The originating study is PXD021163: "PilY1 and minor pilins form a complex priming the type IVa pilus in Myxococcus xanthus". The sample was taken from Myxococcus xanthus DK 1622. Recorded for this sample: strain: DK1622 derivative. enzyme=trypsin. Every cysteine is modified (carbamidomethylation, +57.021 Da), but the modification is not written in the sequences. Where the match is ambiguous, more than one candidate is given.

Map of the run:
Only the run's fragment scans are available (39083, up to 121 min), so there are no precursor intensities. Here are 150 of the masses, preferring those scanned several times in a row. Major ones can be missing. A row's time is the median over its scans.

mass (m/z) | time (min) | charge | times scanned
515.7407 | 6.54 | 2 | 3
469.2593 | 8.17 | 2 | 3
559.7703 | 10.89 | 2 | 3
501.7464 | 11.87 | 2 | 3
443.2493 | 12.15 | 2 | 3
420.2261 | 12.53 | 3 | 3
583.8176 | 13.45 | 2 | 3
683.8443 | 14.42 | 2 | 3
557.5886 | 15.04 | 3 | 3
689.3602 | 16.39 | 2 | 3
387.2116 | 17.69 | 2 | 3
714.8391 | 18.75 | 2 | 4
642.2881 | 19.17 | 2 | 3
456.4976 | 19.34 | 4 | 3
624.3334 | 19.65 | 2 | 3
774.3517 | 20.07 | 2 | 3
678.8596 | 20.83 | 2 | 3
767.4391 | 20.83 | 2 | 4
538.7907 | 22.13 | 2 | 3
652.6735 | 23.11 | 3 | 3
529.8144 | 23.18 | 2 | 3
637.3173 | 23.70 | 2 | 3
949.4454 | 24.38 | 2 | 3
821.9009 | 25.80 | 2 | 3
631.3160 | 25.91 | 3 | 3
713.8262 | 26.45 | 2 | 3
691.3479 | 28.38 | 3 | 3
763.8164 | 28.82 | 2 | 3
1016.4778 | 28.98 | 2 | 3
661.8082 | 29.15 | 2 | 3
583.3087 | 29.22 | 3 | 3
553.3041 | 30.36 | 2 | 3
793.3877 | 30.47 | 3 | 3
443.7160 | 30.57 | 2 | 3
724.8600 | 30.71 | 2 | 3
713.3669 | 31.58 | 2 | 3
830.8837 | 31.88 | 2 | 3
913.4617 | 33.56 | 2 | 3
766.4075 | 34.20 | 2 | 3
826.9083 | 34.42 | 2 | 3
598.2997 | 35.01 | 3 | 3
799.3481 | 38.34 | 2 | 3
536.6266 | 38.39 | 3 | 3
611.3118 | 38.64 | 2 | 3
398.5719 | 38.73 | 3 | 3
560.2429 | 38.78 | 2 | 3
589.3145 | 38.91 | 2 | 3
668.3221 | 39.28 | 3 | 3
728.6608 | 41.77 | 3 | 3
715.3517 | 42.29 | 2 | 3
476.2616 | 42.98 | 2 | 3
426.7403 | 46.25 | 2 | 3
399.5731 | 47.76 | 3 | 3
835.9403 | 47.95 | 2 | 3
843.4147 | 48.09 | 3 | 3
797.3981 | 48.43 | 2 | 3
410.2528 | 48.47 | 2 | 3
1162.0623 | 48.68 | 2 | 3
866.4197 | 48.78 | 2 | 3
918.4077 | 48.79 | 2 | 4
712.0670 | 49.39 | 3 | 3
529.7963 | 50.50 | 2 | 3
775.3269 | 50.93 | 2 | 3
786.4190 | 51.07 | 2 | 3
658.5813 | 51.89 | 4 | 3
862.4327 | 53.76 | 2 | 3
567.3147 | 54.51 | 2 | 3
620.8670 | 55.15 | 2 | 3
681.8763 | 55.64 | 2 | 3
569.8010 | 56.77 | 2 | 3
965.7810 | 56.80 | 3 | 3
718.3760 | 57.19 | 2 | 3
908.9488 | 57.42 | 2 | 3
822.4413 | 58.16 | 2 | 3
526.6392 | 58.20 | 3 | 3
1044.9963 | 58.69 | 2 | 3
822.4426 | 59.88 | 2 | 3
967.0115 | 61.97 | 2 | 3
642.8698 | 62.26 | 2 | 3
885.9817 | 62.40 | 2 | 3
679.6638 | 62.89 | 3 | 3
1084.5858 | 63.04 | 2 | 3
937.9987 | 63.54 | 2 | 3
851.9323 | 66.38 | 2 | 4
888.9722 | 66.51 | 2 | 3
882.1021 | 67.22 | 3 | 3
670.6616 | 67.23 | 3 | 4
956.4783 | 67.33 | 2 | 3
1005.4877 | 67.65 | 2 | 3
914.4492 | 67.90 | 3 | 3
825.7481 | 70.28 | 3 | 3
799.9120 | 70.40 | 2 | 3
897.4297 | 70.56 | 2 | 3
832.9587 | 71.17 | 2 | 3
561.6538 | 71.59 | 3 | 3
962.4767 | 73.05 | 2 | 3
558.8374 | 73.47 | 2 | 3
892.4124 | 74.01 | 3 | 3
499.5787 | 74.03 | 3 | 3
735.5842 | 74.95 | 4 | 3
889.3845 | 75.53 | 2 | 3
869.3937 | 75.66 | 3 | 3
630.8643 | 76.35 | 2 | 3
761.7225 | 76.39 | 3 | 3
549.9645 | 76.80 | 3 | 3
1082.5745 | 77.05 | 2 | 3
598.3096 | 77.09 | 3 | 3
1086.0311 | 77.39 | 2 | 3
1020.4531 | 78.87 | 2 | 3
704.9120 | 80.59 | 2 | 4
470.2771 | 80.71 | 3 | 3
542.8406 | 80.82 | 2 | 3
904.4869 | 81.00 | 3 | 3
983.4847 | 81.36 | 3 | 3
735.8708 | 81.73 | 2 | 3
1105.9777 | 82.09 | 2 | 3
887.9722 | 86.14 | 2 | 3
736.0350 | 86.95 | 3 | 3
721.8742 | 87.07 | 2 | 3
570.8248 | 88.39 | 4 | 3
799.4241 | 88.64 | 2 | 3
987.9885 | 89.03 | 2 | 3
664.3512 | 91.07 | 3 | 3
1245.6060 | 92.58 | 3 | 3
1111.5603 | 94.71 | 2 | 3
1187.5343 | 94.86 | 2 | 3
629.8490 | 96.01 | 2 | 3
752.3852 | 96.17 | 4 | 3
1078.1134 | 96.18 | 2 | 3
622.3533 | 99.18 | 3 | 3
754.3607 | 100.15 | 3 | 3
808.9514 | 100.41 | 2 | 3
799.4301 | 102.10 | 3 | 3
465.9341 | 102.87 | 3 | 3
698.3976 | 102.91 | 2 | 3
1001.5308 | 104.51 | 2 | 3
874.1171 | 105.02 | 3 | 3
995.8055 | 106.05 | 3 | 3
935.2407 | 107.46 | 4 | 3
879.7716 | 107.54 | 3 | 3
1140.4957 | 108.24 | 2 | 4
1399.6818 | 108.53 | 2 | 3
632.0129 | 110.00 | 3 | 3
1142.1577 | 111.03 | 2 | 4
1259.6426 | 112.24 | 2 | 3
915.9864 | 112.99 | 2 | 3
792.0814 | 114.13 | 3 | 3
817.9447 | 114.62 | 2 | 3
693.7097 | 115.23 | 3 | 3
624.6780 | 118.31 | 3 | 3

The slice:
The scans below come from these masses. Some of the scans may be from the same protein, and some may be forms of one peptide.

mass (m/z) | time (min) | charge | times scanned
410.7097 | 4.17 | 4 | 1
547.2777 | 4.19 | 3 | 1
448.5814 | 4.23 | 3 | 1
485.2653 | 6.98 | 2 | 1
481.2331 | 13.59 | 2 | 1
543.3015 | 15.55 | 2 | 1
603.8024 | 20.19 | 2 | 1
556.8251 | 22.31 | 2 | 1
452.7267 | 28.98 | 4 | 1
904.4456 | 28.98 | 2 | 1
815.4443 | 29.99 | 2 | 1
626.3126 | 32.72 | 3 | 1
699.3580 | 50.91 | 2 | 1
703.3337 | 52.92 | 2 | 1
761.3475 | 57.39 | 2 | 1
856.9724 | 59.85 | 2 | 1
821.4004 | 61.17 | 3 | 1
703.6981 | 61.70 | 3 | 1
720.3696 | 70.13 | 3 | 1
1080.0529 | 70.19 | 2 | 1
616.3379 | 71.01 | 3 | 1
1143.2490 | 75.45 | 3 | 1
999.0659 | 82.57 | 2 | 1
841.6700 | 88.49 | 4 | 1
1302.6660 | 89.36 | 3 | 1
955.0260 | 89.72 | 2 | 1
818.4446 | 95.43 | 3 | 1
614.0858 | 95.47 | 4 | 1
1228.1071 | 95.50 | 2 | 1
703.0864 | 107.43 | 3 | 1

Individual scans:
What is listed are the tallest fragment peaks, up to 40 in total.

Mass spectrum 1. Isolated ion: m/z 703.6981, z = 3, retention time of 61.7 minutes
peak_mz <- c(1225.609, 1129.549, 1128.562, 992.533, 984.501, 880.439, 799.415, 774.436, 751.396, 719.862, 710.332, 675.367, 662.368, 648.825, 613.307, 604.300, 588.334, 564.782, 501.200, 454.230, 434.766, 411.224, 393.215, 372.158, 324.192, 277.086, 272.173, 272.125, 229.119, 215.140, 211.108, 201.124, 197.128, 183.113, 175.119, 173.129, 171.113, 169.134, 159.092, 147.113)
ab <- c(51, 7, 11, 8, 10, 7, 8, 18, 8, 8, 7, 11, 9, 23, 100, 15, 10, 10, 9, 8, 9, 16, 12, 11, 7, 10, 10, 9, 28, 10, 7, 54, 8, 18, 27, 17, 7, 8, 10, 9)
Putative peptide: EVLSLEAAAPGSGGAHTWTVR
Est. probability: 90%
Fragment annotation: {"159.09": "imm. W", "175.12": "y1", "201.12": "a2", "211.11": "b2-H2O", "229.12": "b2", "272.13": "EAA internal", "324.19": "b3-H2O", "411.22": "b4-H2O", "564.78": "y11++", "604.30": "y12-H2O++", "613.31": "y12++", "648.83": "y13++", "662.37": "y5", "719.86": "y15++", "799.42": "y6", "984.50": "y9", "1128.56": "y11", "1225.61": "y12"}

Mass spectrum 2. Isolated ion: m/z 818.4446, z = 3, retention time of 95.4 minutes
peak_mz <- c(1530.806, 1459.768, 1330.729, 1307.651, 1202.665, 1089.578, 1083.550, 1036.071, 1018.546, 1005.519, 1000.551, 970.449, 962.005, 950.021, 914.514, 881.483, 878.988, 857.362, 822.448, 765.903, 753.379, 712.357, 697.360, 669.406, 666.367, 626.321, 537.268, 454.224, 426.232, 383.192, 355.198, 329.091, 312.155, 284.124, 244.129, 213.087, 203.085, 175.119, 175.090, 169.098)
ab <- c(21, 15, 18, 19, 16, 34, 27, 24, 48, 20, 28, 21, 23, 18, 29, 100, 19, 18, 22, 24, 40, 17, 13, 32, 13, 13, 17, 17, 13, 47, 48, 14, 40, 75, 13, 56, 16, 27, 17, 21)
Putative peptide: APDVATAALLAEGALAHPDNPVLAR
Est. probability: 99%
Fragment annotation: {"169.10": "b2", "175.12": "y1", "213.09": "PD internal", "244.13": "ATA internal", "284.12": "b3", "312.16": "PDV internal", "355.20": "a4", "383.19": "b4", "537.27": "b6-H2O", "626.32": "b7", "669.41": "y6", "697.36": "b8", "765.90": "y15++", "822.45": "y16++", "878.99": "y17++", "881.48": "y8", "914.51": "y18++", "950.02": "y19++", "1000.55": "y20++", "1018.55": "y9", "1036.07": "y21++", "1089.58": "y10", "1202.67": "y11", "1330.73": "y13", "1459.77": "y14", "1530.81": "y15"}

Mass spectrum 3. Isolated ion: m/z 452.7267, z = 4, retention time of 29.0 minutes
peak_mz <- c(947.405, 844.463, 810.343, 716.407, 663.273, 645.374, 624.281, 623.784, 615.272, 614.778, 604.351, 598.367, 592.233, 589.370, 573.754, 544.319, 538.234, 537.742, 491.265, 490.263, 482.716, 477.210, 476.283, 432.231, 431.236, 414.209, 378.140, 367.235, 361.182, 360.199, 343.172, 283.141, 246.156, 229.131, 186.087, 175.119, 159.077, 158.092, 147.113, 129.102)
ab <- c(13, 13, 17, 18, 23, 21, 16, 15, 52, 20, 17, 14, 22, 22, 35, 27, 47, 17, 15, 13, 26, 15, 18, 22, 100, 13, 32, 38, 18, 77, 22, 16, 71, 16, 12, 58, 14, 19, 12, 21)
Putative peptide: QEHVDAFHQATLANAR
Est. probability: 99%
Fragment annotation: {"158.09": "y1-NH3", "175.12": "y1", "186.09": "AN internal", "229.13": "y2-NH3", "246.16": "y2", "343.17": "y3-NH3", "360.20": "y3", "378.14": "b3-NH3", "414.21": "y4-NH3", "431.24": "y4", "477.21": "b4-NH3", "482.72": "b8++", "491.27": "y9++", "537.74": "b9-H2O++", "538.23": "b9-NH3++", "544.32": "y5", "573.75": "b10-NH3++", "592.23": "b5-NH3", "623.78": "b11-H2O++", "624.28": "b11-NH3++", "645.37": "y6", "663.27": "b6-NH3", "716.41": "y7", "810.34": "b7-NH3", "844.46": "y8", "947.41": "b8-NH3"}

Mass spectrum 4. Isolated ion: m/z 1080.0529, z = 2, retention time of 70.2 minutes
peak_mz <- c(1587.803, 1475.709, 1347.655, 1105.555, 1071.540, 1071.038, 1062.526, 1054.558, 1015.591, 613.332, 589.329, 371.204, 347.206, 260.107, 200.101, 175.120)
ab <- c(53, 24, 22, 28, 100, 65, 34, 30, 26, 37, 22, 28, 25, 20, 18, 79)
Putative peptide: VRDLEAQLESQATELETAR
Est. probability: 90%
Fragment annotation: {"175.12": "y1", "347.21": "y3", "371.20": "b3", "589.33": "y5", "613.33": "b5", "1054.56": "b9", "1071.04": "p-H2O++", "1071.54": "p-NH3++", "1105.56": "y10", "1347.66": "y12"}

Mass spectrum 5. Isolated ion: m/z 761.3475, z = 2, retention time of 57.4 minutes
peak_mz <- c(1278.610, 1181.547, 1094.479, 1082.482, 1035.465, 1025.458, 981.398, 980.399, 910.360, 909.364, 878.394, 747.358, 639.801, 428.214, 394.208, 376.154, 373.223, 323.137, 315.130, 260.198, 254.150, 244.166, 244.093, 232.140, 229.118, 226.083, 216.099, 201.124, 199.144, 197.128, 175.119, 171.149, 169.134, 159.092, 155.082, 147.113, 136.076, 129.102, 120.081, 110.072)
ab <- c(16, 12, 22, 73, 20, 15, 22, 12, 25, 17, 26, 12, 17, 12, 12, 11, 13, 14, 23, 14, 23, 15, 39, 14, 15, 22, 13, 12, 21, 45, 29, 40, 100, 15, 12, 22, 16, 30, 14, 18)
Putative peptide: ENPVGFMNDEELK
Est. probability: 99%
Fragment annotation: {"120.08": "imm. F", "129.10": "y1-H2O", "147.11": "y1", "216.10": "a2", "226.08": "b2-H2O", "244.09": "b2", "254.15": "PVG internal", "260.20": "y2", "323.14": "b3-H2O", "639.80": "y11++", "747.36": "y6", "878.39": "y7", "1025.46": "y8", "1082.48": "y9", "1181.55": "y10", "1278.61": "y11"}

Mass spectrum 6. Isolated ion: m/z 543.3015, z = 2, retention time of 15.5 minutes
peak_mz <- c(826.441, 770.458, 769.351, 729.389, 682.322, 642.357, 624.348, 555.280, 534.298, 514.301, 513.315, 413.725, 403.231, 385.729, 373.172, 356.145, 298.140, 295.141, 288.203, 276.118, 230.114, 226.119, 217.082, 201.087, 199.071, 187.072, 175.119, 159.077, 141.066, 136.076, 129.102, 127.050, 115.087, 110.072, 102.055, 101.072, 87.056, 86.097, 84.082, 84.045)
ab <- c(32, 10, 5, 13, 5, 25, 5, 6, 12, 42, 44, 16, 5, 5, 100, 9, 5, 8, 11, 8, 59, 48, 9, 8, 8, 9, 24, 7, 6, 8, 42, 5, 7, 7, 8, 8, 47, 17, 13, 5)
Putative peptide: ESVKEPGIAR
Est. probability: 99%
Fragment annotation: {"84.05": "imm. E-H2O", "84.08": "imm. K-NH3", "86.10": "imm. L/I", "102.06": "a1", "175.12": "y1", "199.07": "b2-H2O", "217.08": "b2", "298.14": "b3-H2O", "385.73": "y7++", "513.32": "y5", "534.30": "p-H2O++", "555.28": "b5-H2O", "624.35": "y6-H2O", "642.36": "y6", "770.46": "y7"}

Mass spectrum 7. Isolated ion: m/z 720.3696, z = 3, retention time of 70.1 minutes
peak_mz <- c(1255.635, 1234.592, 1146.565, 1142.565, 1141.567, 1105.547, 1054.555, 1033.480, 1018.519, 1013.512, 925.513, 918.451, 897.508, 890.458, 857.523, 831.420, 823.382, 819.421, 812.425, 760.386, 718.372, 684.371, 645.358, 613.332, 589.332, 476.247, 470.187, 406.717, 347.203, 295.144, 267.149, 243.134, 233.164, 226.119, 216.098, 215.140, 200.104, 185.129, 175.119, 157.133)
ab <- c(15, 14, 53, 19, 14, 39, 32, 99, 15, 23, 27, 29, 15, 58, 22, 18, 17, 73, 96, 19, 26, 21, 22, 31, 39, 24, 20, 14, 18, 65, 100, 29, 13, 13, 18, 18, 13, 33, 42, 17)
Same neutral mass as scan 4, at another charge and at about the same time. Recurring here: scan 4's b5, b9, y1, y3, y5 and y10.
Putative peptide: VRDLEAQLESQATELETAR
Est. probability: 99%
Fragment annotation: {"175.12": "y1", "200.10": "AQ internal", "215.14": "LE-CO internal", "216.10": "SQ internal", "243.13": "LE internal", "347.20": "y3", "406.72": "b7++", "476.25": "y4", "589.33": "y5", "613.33": "b5", "684.37": "b6", "718.37": "y6", "812.43": "b7", "819.42": "y7", "890.46": "y8", "925.51": "b8", "1018.52": "y9", "1054.56": "b9", "1105.55": "y10", "1234.59": "y11"}

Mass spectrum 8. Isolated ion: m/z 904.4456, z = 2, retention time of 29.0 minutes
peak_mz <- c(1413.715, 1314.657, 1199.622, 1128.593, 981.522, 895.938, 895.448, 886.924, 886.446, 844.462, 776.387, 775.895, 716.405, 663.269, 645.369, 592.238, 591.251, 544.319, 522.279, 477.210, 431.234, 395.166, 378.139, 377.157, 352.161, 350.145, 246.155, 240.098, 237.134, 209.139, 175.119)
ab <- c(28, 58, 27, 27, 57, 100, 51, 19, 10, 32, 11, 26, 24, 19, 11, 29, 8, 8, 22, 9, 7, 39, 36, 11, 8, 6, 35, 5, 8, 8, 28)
The same neutral mass as scan 3, in a different charge state and at about the same time. Shared peaks include scan 3's y1, y2, y4, y5, y6, y7 and y8.
Putative peptide: QEHVDAFHQATLANAR
Est. probability: 99%
Fragment annotation: {"175.12": "y1", "209.14": "HV-CO internal", "237.13": "HV internal", "240.10": "b2-H2O", "246.16": "y2", "352.16": "HVD internal", "377.16": "b3-H2O", "378.14": "b3-NH3", "395.17": "b3", "431.23": "y4", "477.21": "b4-NH3", "544.32": "y5", "591.25": "b5-H2O", "592.24": "b5-NH3", "645.37": "y6", "663.27": "b6-NH3", "716.41": "y7", "775.90": "y14++", "844.46": "y8", "895.45": "p-H2O++", "895.94": "p-NH3++", "981.52": "y9", "1128.59": "y10", "1199.62": "y11", "1314.66": "y12", "1413.72": "y13"}

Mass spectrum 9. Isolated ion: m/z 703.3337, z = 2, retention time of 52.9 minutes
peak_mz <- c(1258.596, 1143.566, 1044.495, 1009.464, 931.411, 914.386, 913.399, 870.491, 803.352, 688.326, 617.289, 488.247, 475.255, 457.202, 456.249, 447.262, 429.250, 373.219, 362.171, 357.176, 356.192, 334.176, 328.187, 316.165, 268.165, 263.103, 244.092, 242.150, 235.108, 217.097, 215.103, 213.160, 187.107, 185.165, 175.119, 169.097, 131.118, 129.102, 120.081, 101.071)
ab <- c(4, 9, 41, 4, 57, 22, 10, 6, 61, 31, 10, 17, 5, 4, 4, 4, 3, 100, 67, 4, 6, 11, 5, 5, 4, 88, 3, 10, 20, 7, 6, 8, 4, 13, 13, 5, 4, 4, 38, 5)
Putative peptide: FDVLQDAEDPTR
Est. probability: 99%
Fragment annotation: {"101.07": "imm. Q", "120.08": "imm. F", "175.12": "y1", "185.17": "VL-CO internal", "187.11": "DV-CO internal", "213.16": "VL internal", "215.10": "DV internal", "235.11": "a2", "242.15": "LQ internal", "244.09": "QD internal", "263.10": "b2", "328.19": "DVL internal", "334.18": "a3", "356.19": "y3-NH3", "357.18": "LQD internal", "362.17": "b3", "373.22": "y3", "447.26": "a4", "456.25": "DVLQ internal", "457.20": "y8-H2O++", "475.26": "b4", "488.25": "y4", "617.29": "y5", "688.33": "y6", "803.35": "y7", "913.40": "y8-H2O", "914.39": "y8-NH3", "931.41": "y8", "1044.50": "y9", "1143.57": "y10", "1258.60": "y11"}

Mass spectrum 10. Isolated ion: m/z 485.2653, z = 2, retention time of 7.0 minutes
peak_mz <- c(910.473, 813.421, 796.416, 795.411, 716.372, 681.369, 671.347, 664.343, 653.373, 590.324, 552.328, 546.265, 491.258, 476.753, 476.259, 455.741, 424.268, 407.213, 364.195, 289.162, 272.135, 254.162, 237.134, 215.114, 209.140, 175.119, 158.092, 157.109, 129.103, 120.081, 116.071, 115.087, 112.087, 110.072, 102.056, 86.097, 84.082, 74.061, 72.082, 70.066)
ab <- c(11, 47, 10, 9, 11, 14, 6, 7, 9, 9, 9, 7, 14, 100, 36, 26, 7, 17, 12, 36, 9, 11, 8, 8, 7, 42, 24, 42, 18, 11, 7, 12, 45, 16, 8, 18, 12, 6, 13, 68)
Putative peptide: RPGLQEGGR
Est. probability: 99%
Fragment annotation: {"70.07": "imm. P", "86.10": "imm. L/I", "102.06": "imm. E", "112.09": "imm. R-NH3", "157.11": "y1-H2O", "158.09": "y1-NH3", "175.12": "y1", "215.11": "y2-NH3", "237.13": "b2-NH3", "254.16": "b2", "272.14": "y3-NH3", "289.16": "y3", "407.21": "y8++", "424.27": "b4", "476.26": "p-H2O++", "476.75": "p-NH3++", "546.27": "y5", "552.33": "b5", "653.37": "a6", "664.34": "b6-NH3", "681.37": "b6", "716.37": "y7", "795.41": "b8", "813.42": "y8"}

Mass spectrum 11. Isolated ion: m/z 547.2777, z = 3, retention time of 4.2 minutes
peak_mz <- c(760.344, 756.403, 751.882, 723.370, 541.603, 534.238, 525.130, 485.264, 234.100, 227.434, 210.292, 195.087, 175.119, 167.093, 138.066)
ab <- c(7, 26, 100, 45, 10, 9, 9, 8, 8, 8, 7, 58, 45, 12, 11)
Putative peptide: HGGGPQHGRPAAAAAER
Est. probability: 90%
Fragment annotation: {"167.09": "a2", "175.12": "y1", "195.09": "b2", "234.10": "b3-H2O", "485.26": "y10++", "534.24": "b6", "541.60": "p-NH3+++", "723.37": "y15++", "751.88": "y16++", "756.40": "y8"}

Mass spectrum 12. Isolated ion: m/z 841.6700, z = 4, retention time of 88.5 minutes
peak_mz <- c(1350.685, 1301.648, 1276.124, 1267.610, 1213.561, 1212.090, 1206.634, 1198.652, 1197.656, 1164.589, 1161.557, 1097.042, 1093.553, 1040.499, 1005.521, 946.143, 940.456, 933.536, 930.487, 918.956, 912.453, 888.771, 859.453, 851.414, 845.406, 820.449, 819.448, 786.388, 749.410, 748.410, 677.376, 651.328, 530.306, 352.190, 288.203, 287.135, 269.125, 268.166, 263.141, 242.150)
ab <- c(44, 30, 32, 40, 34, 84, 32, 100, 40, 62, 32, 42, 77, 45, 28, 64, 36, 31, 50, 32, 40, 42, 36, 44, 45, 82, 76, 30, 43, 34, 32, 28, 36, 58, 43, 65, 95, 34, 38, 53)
Putative peptide: GASAQLTALQTELDQHQAQAHAYAAELEELR
Est. probability: 99%
Fragment annotation: {"242.15": "QL internal", "269.13": "b4-H2O", "287.14": "b4", "288.20": "y2", "651.33": "y11++", "786.39": "y14++", "859.45": "y7", "888.77": "y23+++", "912.45": "y24+++", "918.96": "y16++", "930.49": "y8", "946.14": "y25+++", "1040.50": "y18++", "1093.55": "y9", "1097.04": "y19++", "1161.56": "y20++", "1164.59": "y10", "1212.09": "y21++", "1267.61": "y22-NH3++", "1276.12": "y22++", "1301.65": "y11"}
Likely interfering peptide: ALFGSGDTIAAFGLNAR, 2+, precursor 840.94. Ions: y5 530.31, y6 677.38, y7 748.41, y8 819.45

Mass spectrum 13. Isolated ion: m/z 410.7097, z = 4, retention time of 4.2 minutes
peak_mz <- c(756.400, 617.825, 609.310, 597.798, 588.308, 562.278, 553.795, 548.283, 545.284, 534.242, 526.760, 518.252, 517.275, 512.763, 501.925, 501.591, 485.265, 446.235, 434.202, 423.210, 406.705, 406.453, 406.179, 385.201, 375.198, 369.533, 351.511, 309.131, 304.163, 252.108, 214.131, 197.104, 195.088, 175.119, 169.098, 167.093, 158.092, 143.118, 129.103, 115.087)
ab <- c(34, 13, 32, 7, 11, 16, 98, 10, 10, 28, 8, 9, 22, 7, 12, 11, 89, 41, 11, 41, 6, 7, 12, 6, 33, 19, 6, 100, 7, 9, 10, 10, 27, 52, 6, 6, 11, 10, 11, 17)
The same neutral mass as scan 11, in a different charge state and at about the same time. The peaks in common include that scan's b2, b6, y1, y8 and y10++.
Putative peptide: HGGGPQHGRPAAAAAER
Est. probability: 99%
Fragment annotation: {"158.09": "y1-NH3", "167.09": "a2", "169.10": "PA internal", "175.12": "y1", "195.09": "b2", "214.13": "GR internal", "252.11": "b3", "304.16": "y2", "309.13": "b4", "351.51": "b11+++", "369.53": "y11+++", "375.20": "y3", "406.18": "b5", "406.45": "p-NH3++++", "406.71": "p-NH3++++ 13C", "434.20": "b9-NH3++", "446.24": "y4", "485.27": "y10++", "501.59": "y16+++", "501.93": "y16+++ 13C", "517.28": "y5", "518.25": "b11-NH3++", "526.76": "b11++", "534.24": "b6", "545.28": "y11-NH3++", "553.80": "y11++", "562.28": "b12++", "588.31": "y6", "597.80": "b13++", "609.31": "y12-NH3++", "617.83": "y12++", "756.40": "y8"}

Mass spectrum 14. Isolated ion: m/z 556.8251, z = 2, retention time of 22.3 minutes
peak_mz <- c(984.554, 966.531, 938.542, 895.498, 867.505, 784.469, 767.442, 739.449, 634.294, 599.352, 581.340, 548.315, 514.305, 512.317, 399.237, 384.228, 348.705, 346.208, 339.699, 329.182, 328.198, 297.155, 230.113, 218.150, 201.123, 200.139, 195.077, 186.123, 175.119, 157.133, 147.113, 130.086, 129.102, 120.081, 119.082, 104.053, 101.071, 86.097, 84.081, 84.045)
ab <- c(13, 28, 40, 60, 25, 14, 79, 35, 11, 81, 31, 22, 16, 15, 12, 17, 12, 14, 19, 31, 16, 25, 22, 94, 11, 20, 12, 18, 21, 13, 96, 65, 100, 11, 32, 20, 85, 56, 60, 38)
Putative peptide: RLELSPAQAK
Est. probability: 99%
Fragment annotation: {"84.05": "imm. E-H2O", "84.08": "imm. K-NH3", "86.10": "imm. L/I", "101.07": "imm. Q", "129.10": "y1-H2O", "130.09": "y1-NH3", "147.11": "y1", "200.14": "y2-H2O", "201.12": "y2-NH3", "218.15": "y2", "297.16": "PAQ internal", "328.20": "y3-H2O", "329.18": "y3-NH3", "339.70": "b6-H2O++", "346.21": "y3", "348.71": "b6++", "384.23": "b7++", "399.24": "b3", "512.32": "b4", "514.31": "y5", "548.32": "p-NH3++", "581.34": "b5-H2O", "599.35": "b5", "739.45": "a7", "767.44": "b7", "867.51": "a8", "895.50": "b8", "938.54": "y9-H2O", "966.53": "b9"}

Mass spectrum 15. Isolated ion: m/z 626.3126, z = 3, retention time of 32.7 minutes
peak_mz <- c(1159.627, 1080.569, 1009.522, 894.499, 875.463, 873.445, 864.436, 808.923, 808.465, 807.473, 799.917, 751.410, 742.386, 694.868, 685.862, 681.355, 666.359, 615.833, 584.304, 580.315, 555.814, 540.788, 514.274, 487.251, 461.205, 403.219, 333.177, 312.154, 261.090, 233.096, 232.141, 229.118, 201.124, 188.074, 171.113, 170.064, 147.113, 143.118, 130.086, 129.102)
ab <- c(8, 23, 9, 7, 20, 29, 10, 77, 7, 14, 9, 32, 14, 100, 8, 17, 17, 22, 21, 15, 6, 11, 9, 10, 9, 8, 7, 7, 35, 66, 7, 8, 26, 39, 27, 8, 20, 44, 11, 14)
Putative peptide: unassigned
A peptide near this m/z would explain some peaks: MENLGTAGARPPPPPGGEK, 3+, precursor 625.99. Ions: y1 147.11, b2 261.09, y3 333.18, y5 487.25, y6 584.30, y7 681.36, y9 875.46, y12 1159.63

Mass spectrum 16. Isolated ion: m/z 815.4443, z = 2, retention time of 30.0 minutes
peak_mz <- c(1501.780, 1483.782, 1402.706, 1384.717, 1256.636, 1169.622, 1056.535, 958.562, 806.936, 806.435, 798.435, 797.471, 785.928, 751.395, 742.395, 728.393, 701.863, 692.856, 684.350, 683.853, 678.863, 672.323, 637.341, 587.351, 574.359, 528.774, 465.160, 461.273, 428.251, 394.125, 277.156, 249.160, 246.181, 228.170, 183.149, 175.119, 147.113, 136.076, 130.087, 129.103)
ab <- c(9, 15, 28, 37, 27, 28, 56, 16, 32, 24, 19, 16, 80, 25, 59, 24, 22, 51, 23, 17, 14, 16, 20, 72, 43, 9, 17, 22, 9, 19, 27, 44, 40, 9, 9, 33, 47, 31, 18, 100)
Putative peptide: DDLRATVDVALGTGVK
Est. probability: 35%
Could also be: DDLRATVDVAGLTGVK 35%
These differ by one swap of neighbours.
Fragment annotation under the best match: {"129.10": "y1-H2O", "130.09": "y1-NH3", "147.11": "y1", "228.17": "y2-H2O", "246.18": "y2", "461.27": "y5", "528.77": "b10++", "574.36": "y6", "672.32": "b6", "683.85": "b14-H2O++", "684.35": "b14-NH3++", "692.86": "b14++", "742.40": "b15++", "806.44": "p-H2O++", "806.94": "p-NH3++", "958.56": "y10", "1056.54": "b10", "1169.62": "b11", "1384.72": "b14", "1483.78": "b15"}

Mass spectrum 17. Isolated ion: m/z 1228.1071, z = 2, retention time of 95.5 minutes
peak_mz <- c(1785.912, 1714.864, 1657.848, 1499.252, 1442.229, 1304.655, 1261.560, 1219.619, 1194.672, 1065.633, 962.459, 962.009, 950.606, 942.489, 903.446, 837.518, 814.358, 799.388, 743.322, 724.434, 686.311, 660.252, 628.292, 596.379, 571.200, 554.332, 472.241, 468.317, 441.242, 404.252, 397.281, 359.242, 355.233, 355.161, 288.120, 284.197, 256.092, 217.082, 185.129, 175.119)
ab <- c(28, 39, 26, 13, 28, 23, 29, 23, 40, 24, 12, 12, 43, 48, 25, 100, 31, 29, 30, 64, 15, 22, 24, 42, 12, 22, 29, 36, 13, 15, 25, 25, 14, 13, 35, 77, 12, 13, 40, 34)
Putative peptide: ALVIAQQLLDEPASSVADDASEAAA
Est. probability: 90%
Fragment annotation: {"185.13": "b2", "217.08": "SE internal", "284.20": "b3", "288.12": "ASE internal", "355.23": "QLL internal", "397.28": "b4", "441.24": "IAQQ internal", "468.32": "b5", "596.38": "b6", "724.43": "b7", "837.52": "b8", "950.61": "b9", "1065.63": "b10", "1194.67": "b11", "1261.56": "y14"}

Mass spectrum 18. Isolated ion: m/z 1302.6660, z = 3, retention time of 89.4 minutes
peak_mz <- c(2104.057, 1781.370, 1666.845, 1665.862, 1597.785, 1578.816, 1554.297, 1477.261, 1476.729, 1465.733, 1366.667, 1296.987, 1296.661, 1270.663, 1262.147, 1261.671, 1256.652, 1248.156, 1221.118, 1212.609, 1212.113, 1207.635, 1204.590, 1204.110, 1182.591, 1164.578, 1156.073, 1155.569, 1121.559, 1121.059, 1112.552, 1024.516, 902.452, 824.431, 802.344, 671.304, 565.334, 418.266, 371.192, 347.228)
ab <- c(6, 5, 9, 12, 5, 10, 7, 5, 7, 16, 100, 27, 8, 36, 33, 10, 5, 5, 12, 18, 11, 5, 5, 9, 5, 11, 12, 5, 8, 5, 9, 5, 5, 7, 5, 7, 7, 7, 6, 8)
Putative peptide: QLEEGELGVVERPEPAQIEHSLVPSSAAEQMFALSK
Est. probability: 90%
Fragment annotation: {"347.23": "y3", "371.19": "b3", "418.27": "y4", "565.33": "y5", "824.43": "y7", "1024.52": "y9", "1112.55": "b20-NH3++", "1121.06": "b20++", "1121.56": "b20++ 13C", "1155.57": "b21-H2O++", "1156.07": "b21-NH3++", "1164.58": "b21++", "1182.59": "y11", "1212.11": "b22-H2O++", "1212.61": "b22-NH3++", "1221.12": "b22++", "1262.15": "b23-NH3++", "1270.66": "b23++", "1296.66": "p-H2O+++", "1296.99": "p-NH3+++", "1366.67": "y13", "1465.73": "y14", "1477.26": "b28++", "1554.30": "y29++", "1578.82": "y15", "1665.86": "y16", "1666.85": "y31-NH3++", "2104.06": "b19"}

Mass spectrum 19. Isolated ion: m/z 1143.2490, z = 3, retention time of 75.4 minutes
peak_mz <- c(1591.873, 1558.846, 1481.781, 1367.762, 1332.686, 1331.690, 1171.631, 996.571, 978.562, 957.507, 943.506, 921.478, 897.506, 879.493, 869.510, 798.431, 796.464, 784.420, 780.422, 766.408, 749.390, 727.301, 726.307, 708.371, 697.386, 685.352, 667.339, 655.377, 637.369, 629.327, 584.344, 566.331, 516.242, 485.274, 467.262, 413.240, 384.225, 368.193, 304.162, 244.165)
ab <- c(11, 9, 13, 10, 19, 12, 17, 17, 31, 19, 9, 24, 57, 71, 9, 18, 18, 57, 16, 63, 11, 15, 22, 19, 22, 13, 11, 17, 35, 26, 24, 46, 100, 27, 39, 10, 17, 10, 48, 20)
Putative peptide: not identified
A peptide near this m/z would explain some peaks: NVPPAAAQATPQAGQGQEGATGGPVTLSQIIPDER, 3+, precursor 1142.91. Ions: y2 304.16, y4 516.24, y5 629.33, b8 749.39, b10 921.48, y10 1171.63

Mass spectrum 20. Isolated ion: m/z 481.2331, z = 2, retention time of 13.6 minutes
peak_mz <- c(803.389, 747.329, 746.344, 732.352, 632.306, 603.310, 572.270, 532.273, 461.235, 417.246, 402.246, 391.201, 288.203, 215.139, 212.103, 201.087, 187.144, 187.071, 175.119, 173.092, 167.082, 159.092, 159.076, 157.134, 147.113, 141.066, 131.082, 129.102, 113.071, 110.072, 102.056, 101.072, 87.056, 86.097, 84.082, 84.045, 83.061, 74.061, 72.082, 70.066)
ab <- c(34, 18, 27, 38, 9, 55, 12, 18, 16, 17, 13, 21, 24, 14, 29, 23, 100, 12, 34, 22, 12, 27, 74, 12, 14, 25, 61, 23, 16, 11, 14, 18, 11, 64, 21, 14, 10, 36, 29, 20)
Putative peptide: ASAEADELR
Est. probability: 99%
Fragment annotation: {"84.05": "imm. E-H2O", "86.10": "imm. L/I", "102.06": "imm. E", "131.08": "a2", "141.07": "b2-H2O", "159.08": "b2", "173.09": "AE-CO internal", "175.12": "y1", "187.07": "AD internal", "201.09": "AE internal", "212.10": "b3-H2O", "288.20": "y2", "417.25": "y3", "532.27": "y4", "603.31": "y5", "732.35": "y6", "803.39": "y7"}

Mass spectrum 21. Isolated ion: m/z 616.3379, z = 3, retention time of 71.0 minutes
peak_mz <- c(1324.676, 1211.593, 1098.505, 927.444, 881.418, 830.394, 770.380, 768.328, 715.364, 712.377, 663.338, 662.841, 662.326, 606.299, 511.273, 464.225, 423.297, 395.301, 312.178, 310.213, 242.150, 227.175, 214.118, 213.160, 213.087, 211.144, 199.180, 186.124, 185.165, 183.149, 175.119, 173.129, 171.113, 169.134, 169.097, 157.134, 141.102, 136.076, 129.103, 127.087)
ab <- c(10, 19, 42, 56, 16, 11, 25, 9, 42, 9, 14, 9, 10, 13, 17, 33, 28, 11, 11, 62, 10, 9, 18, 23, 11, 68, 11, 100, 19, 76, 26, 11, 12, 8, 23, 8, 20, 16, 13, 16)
Putative peptide: NVPIVIIGNPDGFAQHR
Est. probability: 99%
Fragment annotation: {"171.11": "IG internal", "175.12": "y1", "183.15": "PI-CO internal", "185.17": "IV-CO internal", "186.12": "a2", "199.18": "II-CO internal", "211.14": "PI internal", "213.09": "PD internal", "213.16": "IV internal", "214.12": "b2", "227.18": "II internal", "310.21": "VPI internal", "312.18": "y2", "423.30": "PIVI internal", "464.23": "y8++", "511.27": "y4", "606.30": "y11++", "662.84": "y12++", "663.34": "y12++ 13C", "712.38": "y13++", "715.36": "y6", "830.39": "y7", "927.44": "y8", "1098.51": "y10", "1211.59": "y11", "1324.68": "y12"}

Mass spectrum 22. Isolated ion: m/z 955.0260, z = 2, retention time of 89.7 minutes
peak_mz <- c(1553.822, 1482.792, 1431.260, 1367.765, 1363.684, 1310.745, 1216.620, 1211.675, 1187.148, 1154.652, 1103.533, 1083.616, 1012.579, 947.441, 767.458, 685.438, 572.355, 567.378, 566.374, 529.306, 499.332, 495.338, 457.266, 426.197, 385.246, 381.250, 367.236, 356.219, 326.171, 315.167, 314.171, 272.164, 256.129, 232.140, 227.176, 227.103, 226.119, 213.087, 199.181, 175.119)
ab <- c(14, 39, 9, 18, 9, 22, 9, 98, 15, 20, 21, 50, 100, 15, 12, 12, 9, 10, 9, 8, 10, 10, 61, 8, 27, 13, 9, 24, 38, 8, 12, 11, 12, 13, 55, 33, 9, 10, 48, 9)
Putative peptide: unidentified

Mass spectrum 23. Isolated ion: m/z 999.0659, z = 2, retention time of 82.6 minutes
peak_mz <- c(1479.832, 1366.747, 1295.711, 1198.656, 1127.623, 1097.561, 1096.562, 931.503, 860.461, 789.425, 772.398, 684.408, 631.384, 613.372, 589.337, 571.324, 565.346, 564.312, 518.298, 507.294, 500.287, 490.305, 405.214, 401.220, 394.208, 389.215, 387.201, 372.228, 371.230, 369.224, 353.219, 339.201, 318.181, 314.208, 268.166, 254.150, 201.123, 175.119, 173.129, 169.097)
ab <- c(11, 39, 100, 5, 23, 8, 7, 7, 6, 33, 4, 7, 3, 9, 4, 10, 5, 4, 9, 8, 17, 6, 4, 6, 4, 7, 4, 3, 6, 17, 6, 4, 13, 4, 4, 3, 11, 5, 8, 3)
Putative peptide: TVIGFIAPAPVAAPPPEPPR
Est. probability: 99%
Fragment annotation: {"169.10": "AP internal", "173.13": "a2", "175.12": "y1", "201.12": "b2", "268.17": "APV internal", "314.21": "b3", "318.18": "IGF internal", "339.20": "APVA internal", "353.22": "b4-H2O", "369.22": "y3", "371.23": "b4", "490.31": "a5", "500.29": "b5-H2O", "507.29": "PAPVAA internal", "518.30": "b5", "564.31": "y11++", "613.37": "b6-H2O", "631.38": "b6", "684.41": "b7-H2O", "772.40": "y7-NH3", "789.43": "y7", "860.46": "y8", "931.50": "y9", "1127.62": "y11", "1198.66": "y12", "1295.71": "y13", "1366.75": "y14", "1479.83": "y15"}

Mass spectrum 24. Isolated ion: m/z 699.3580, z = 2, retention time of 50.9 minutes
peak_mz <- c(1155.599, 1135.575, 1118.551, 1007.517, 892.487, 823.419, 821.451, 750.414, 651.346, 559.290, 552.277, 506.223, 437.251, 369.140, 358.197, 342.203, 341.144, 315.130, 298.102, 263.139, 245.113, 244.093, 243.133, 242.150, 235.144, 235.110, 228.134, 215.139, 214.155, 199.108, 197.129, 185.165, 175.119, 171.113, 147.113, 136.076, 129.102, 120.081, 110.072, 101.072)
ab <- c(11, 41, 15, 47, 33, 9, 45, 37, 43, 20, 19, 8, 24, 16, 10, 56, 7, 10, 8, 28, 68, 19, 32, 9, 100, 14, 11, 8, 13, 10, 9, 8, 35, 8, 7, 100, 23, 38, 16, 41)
Putative peptide: none found

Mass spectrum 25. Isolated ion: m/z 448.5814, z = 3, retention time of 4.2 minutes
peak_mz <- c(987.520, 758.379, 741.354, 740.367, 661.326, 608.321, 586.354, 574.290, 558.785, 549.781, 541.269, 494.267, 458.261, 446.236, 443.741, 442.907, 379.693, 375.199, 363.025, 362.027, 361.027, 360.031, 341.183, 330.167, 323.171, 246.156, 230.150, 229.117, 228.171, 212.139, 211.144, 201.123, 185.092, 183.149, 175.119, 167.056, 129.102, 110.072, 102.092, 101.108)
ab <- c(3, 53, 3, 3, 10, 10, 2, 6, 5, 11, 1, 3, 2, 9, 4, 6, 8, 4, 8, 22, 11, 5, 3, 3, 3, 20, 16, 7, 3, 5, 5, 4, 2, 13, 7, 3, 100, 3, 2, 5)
Putative peptide: KVETKPSQAEAR
Est. probability: 99%
Fragment annotation: {"101.11": "a1", "175.12": "y1", "185.09": "PS internal", "201.12": "VE-CO internal", "211.14": "b2-NH3", "212.14": "TK-H2O internal", "228.17": "b2", "229.12": "VE internal", "230.15": "TK internal", "246.16": "y2", "330.17": "VET internal", "375.20": "y3", "379.69": "y7++", "442.91": "p-NH3+++", "443.74": "y8++", "446.24": "y4", "458.26": "b4", "494.27": "y9++", "549.78": "y10-H2O++", "558.79": "y10++", "574.29": "y5", "586.35": "b5", "608.32": "y11++", "661.33": "y6", "740.37": "y7-H2O", "741.35": "y7-NH3", "758.38": "y7", "987.52": "y9"}

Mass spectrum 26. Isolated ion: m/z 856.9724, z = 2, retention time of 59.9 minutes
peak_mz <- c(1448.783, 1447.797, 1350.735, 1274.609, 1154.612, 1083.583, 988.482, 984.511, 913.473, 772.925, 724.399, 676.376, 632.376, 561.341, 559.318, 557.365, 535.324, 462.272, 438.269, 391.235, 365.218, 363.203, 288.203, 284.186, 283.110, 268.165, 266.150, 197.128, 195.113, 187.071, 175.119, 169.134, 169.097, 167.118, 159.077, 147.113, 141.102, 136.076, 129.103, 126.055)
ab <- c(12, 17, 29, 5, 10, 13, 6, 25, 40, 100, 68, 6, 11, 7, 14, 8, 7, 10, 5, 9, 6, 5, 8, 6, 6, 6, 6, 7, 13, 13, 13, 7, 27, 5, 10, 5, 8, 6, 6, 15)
Putative peptide: PAPPPVAVAPAADAAELR
Est. probability: 99%
Fragment annotation: {"141.10": "a2", "159.08": "AD-CO internal", "167.12": "PP-CO internal", "169.10": "b2", "169.13": "PV-CO internal", "175.12": "y1", "187.07": "AD internal", "195.11": "PP internal", "197.13": "PV internal", "266.15": "b3", "268.17": "PVA internal", "288.20": "y2", "363.20": "b4", "365.22": "PPVA internal", "391.24": "PPPV internal", "438.27": "PVAVA internal", "462.27": "PPPVA internal", "535.32": "PPVAVA internal", "559.32": "b6", "561.34": "PPPVAV internal", "724.40": "y15++", "772.93": "y16++", "913.47": "y9", "984.51": "y10", "1083.58": "y11", "1154.61": "b13", "1350.74": "y14", "1447.80": "y15"}

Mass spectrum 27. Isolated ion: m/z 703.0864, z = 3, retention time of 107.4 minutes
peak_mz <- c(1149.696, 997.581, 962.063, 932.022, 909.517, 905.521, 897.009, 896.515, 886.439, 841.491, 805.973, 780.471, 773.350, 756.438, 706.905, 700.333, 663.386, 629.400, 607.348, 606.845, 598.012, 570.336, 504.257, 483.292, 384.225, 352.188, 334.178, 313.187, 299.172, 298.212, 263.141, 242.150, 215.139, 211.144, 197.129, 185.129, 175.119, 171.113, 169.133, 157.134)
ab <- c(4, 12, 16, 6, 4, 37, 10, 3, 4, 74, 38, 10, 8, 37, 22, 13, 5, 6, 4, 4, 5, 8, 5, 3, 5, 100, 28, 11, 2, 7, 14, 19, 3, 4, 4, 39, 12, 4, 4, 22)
Putative peptide: LALQAVVSLFREPLPAQVR
Est. probability: 99%
Fragment annotation: {"157.13": "a2", "171.11": "AV internal", "175.12": "y1", "185.13": "b2", "211.14": "PL internal", "242.15": "LQ internal", "298.21": "b3", "299.17": "QAV internal", "313.19": "ALQ internal", "384.23": "ALQA internal", "570.34": "y5", "606.85": "y10++", "607.35": "y10++ 13C", "663.39": "y11++", "706.91": "y12++", "756.44": "y13++", "780.47": "y7", "805.97": "y14++", "841.49": "y15++", "896.52": "y16-H2O++", "897.01": "y16-NH3++", "905.52": "y16++", "909.52": "y8", "962.06": "y17++", "997.58": "y18++"}

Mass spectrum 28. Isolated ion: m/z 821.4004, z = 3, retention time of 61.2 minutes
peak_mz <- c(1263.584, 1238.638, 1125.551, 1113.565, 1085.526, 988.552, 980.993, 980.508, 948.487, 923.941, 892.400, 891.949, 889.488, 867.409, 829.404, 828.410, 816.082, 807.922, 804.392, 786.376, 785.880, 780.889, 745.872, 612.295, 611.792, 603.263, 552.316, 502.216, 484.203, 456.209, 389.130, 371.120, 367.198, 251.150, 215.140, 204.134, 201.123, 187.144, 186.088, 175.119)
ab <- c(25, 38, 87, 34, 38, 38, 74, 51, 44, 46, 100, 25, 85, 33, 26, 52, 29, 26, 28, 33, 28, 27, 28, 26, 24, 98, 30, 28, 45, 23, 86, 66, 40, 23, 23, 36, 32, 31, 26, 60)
Putative peptide: not identified

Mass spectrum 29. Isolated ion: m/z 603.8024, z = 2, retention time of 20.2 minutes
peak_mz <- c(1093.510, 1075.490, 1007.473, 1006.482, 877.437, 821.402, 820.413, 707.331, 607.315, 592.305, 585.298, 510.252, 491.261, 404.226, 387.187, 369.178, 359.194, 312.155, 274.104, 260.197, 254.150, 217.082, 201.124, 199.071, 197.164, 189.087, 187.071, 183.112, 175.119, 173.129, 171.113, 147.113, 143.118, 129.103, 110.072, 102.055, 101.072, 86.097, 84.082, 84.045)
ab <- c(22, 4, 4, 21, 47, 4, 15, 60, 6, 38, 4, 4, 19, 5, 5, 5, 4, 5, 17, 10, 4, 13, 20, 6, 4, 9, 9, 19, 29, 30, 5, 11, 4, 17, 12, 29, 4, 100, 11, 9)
Putative peptide: LSEGLDTSTQR
Est. probability: 99%
Fragment annotation: {"84.05": "imm. E-H2O", "86.10": "imm. L/I", "101.07": "imm. Q", "102.06": "imm. E", "143.12": "GL-CO internal", "171.11": "GL internal", "173.13": "a2", "175.12": "y1", "183.11": "b2-H2O", "187.07": "EG internal", "189.09": "TS internal", "199.07": "SE-H2O internal", "201.12": "b2", "217.08": "SE internal", "274.10": "SEG internal", "312.16": "b3-H2O", "359.19": "a4", "369.18": "b4-H2O", "387.19": "b4", "404.23": "y3", "491.26": "y4", "592.31": "y5", "707.33": "y6", "820.41": "y7", "877.44": "y8", "1006.48": "y9", "1075.49": "y10-H2O", "1093.51": "y10"}

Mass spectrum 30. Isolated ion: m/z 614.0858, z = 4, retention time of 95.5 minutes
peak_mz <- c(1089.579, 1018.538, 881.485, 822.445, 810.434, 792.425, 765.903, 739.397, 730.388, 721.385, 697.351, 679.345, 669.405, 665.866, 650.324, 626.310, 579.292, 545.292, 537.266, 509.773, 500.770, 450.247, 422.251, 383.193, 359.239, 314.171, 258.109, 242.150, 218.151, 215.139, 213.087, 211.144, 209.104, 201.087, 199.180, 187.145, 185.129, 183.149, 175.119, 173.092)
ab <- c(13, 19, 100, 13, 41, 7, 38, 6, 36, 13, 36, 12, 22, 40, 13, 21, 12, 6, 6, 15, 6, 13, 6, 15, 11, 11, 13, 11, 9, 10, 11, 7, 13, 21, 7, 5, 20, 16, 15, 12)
Same neutral mass as scan 2, in a different charge state and at about the same time. Recurring here: scan 2's b8, y1, y6, y8, y9, y10, y15++ and y16++.
Putative peptide: APDVATAALLAEGALAHPDNPVLAR
Est. probability: 99%
Fragment annotation: {"173.09": "AT internal", "175.12": "y1", "185.13": "AL internal", "201.09": "AE internal", "209.10": "AH internal", "213.09": "PD internal", "242.15": "GAL internal", "258.11": "AEG internal", "314.17": "LAE internal", "359.24": "y3", "383.19": "b4", "500.77": "y9-H2O++", "509.77": "y9++", "537.27": "b6-H2O", "545.29": "y10++", "626.31": "b7", "665.87": "y13++", "669.41": "y6", "679.35": "b8-H2O", "697.35": "b8", "721.39": "y14-H2O++", "730.39": "y14++", "765.90": "y15++", "792.43": "b9-H2O", "810.43": "b9", "822.45": "y16++", "881.49": "y8", "1018.54": "y9", "1089.58": "y10"}

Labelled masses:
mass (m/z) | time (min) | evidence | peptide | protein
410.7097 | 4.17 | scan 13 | HGGGPQHGRPAAAAAER | DUF2058 family protein (Q1DCE9)
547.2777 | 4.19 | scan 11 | HGGGPQHGRPAAAAAER | DUF2058 family protein (Q1DCE9)
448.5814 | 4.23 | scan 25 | KVETKPSQAEAR | DUF2058 family protein (Q1DCE9)
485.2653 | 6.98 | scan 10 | RPGLQEGGR | DUF2058 family protein (Q1DCE9)
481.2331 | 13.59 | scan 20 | ASAEADELR | frzS
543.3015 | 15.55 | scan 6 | ESVKEPGIAR | Antibiotic biosynthesis monooxygenase family protein (Q1D8D0)
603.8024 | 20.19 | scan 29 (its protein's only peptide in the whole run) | LSEGLDTSTQR | Transcriptional regulator, TetR family (Q1D8E1) (rests on one peptide)
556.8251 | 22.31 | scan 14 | RLELSPAQAK | DUF2058 family protein (Q1DCE9)
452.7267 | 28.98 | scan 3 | QEHVDAFHQATLANAR | Antibiotic biosynthesis monooxygenase family protein (Q1D8D0)
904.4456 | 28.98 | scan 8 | QEHVDAFHQATLANAR | Antibiotic biosynthesis monooxygenase family protein (Q1D8D0)
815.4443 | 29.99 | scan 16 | DDLRATVDVALGTGVK (only a guess) | -
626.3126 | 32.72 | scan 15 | unknown | -
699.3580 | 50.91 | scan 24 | unknown | -
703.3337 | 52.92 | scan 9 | FDVLQDAEDPTR | Antibiotic biosynthesis monooxygenase family protein (Q1D8D0)
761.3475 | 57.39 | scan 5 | ENPVGFMNDEELK | DUF2058 family protein (Q1DCE9)
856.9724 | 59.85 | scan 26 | PAPPPVAVAPAADAAELR | frzS
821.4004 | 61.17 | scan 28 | unknown | -
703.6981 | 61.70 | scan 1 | EVLSLEAAAPGSGGAHTWTVR | Alpha-2-macroglobulin domain-containing protein (Q1DE47)
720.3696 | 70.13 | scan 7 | VRDLEAQLESQATELETAR | frzS
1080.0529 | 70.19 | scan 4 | VRDLEAQLESQATELETAR | frzS
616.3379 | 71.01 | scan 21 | NVPIVIIGNPDGFAQHR | frzS
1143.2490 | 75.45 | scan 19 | unknown | -
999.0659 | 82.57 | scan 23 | TVIGFIAPAPVAAPPPEPPR | frzS
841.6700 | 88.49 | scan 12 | GASAQLTALQTELDQHQAQAHAYAAELEELR | frzS
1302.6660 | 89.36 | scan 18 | QLEEGELGVVERPEPAQIEHSLVPSSAAEQMFALSK | DUF2058 family protein (Q1DCE9)
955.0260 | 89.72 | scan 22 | unknown | -
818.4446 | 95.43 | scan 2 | APDVATAALLAEGALAHPDNPVLAR | Alpha-2-macroglobulin domain-containing protein (Q1DE47)
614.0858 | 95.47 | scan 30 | APDVATAALLAEGALAHPDNPVLAR | Alpha-2-macroglobulin domain-containing protein (Q1DE47)
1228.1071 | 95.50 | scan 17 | ALVIAQQLLDEPASSVADDASEAAA | frzS
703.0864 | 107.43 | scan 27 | LALQAVVSLFREPLPAQVR | Alpha-2-macroglobulin domain-containing protein (Q1DE47)

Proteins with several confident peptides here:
- Scans 1, 2, 27 and 30: 3 peptides of Alpha-2-macroglobulin domain-containing protein (MXAN_0813, Q1DE47). These scans cover residues 414-438, 611-629 and 651-671 of its 819 residues.
- Scans 3, 6, 8 and 9: 3 peptides of Antibiotic biosynthesis monooxygenase family protein (MXAN_2882, Q1D8D0). These scans cover residues 16-53 of its 105 residues.
- Scans 4, 7, 12, 17, 20, 21, 23 and 26: 7 peptides of Response regulator FrzS (frzS, Q1D4U9). These scans cover residues 77-93, 232-251, 267-284, 311-329, 425-455, 493-501 and 538-562 of its 562 residues.
- Scans 5, 10, 11, 13, 14, 18 and 25: 6 peptides of DUF2058 family protein (MXAN_1417, Q1DCE9). These scans cover residues 21-41, 94-110, 168-213 and 223-235 of its 292 residues.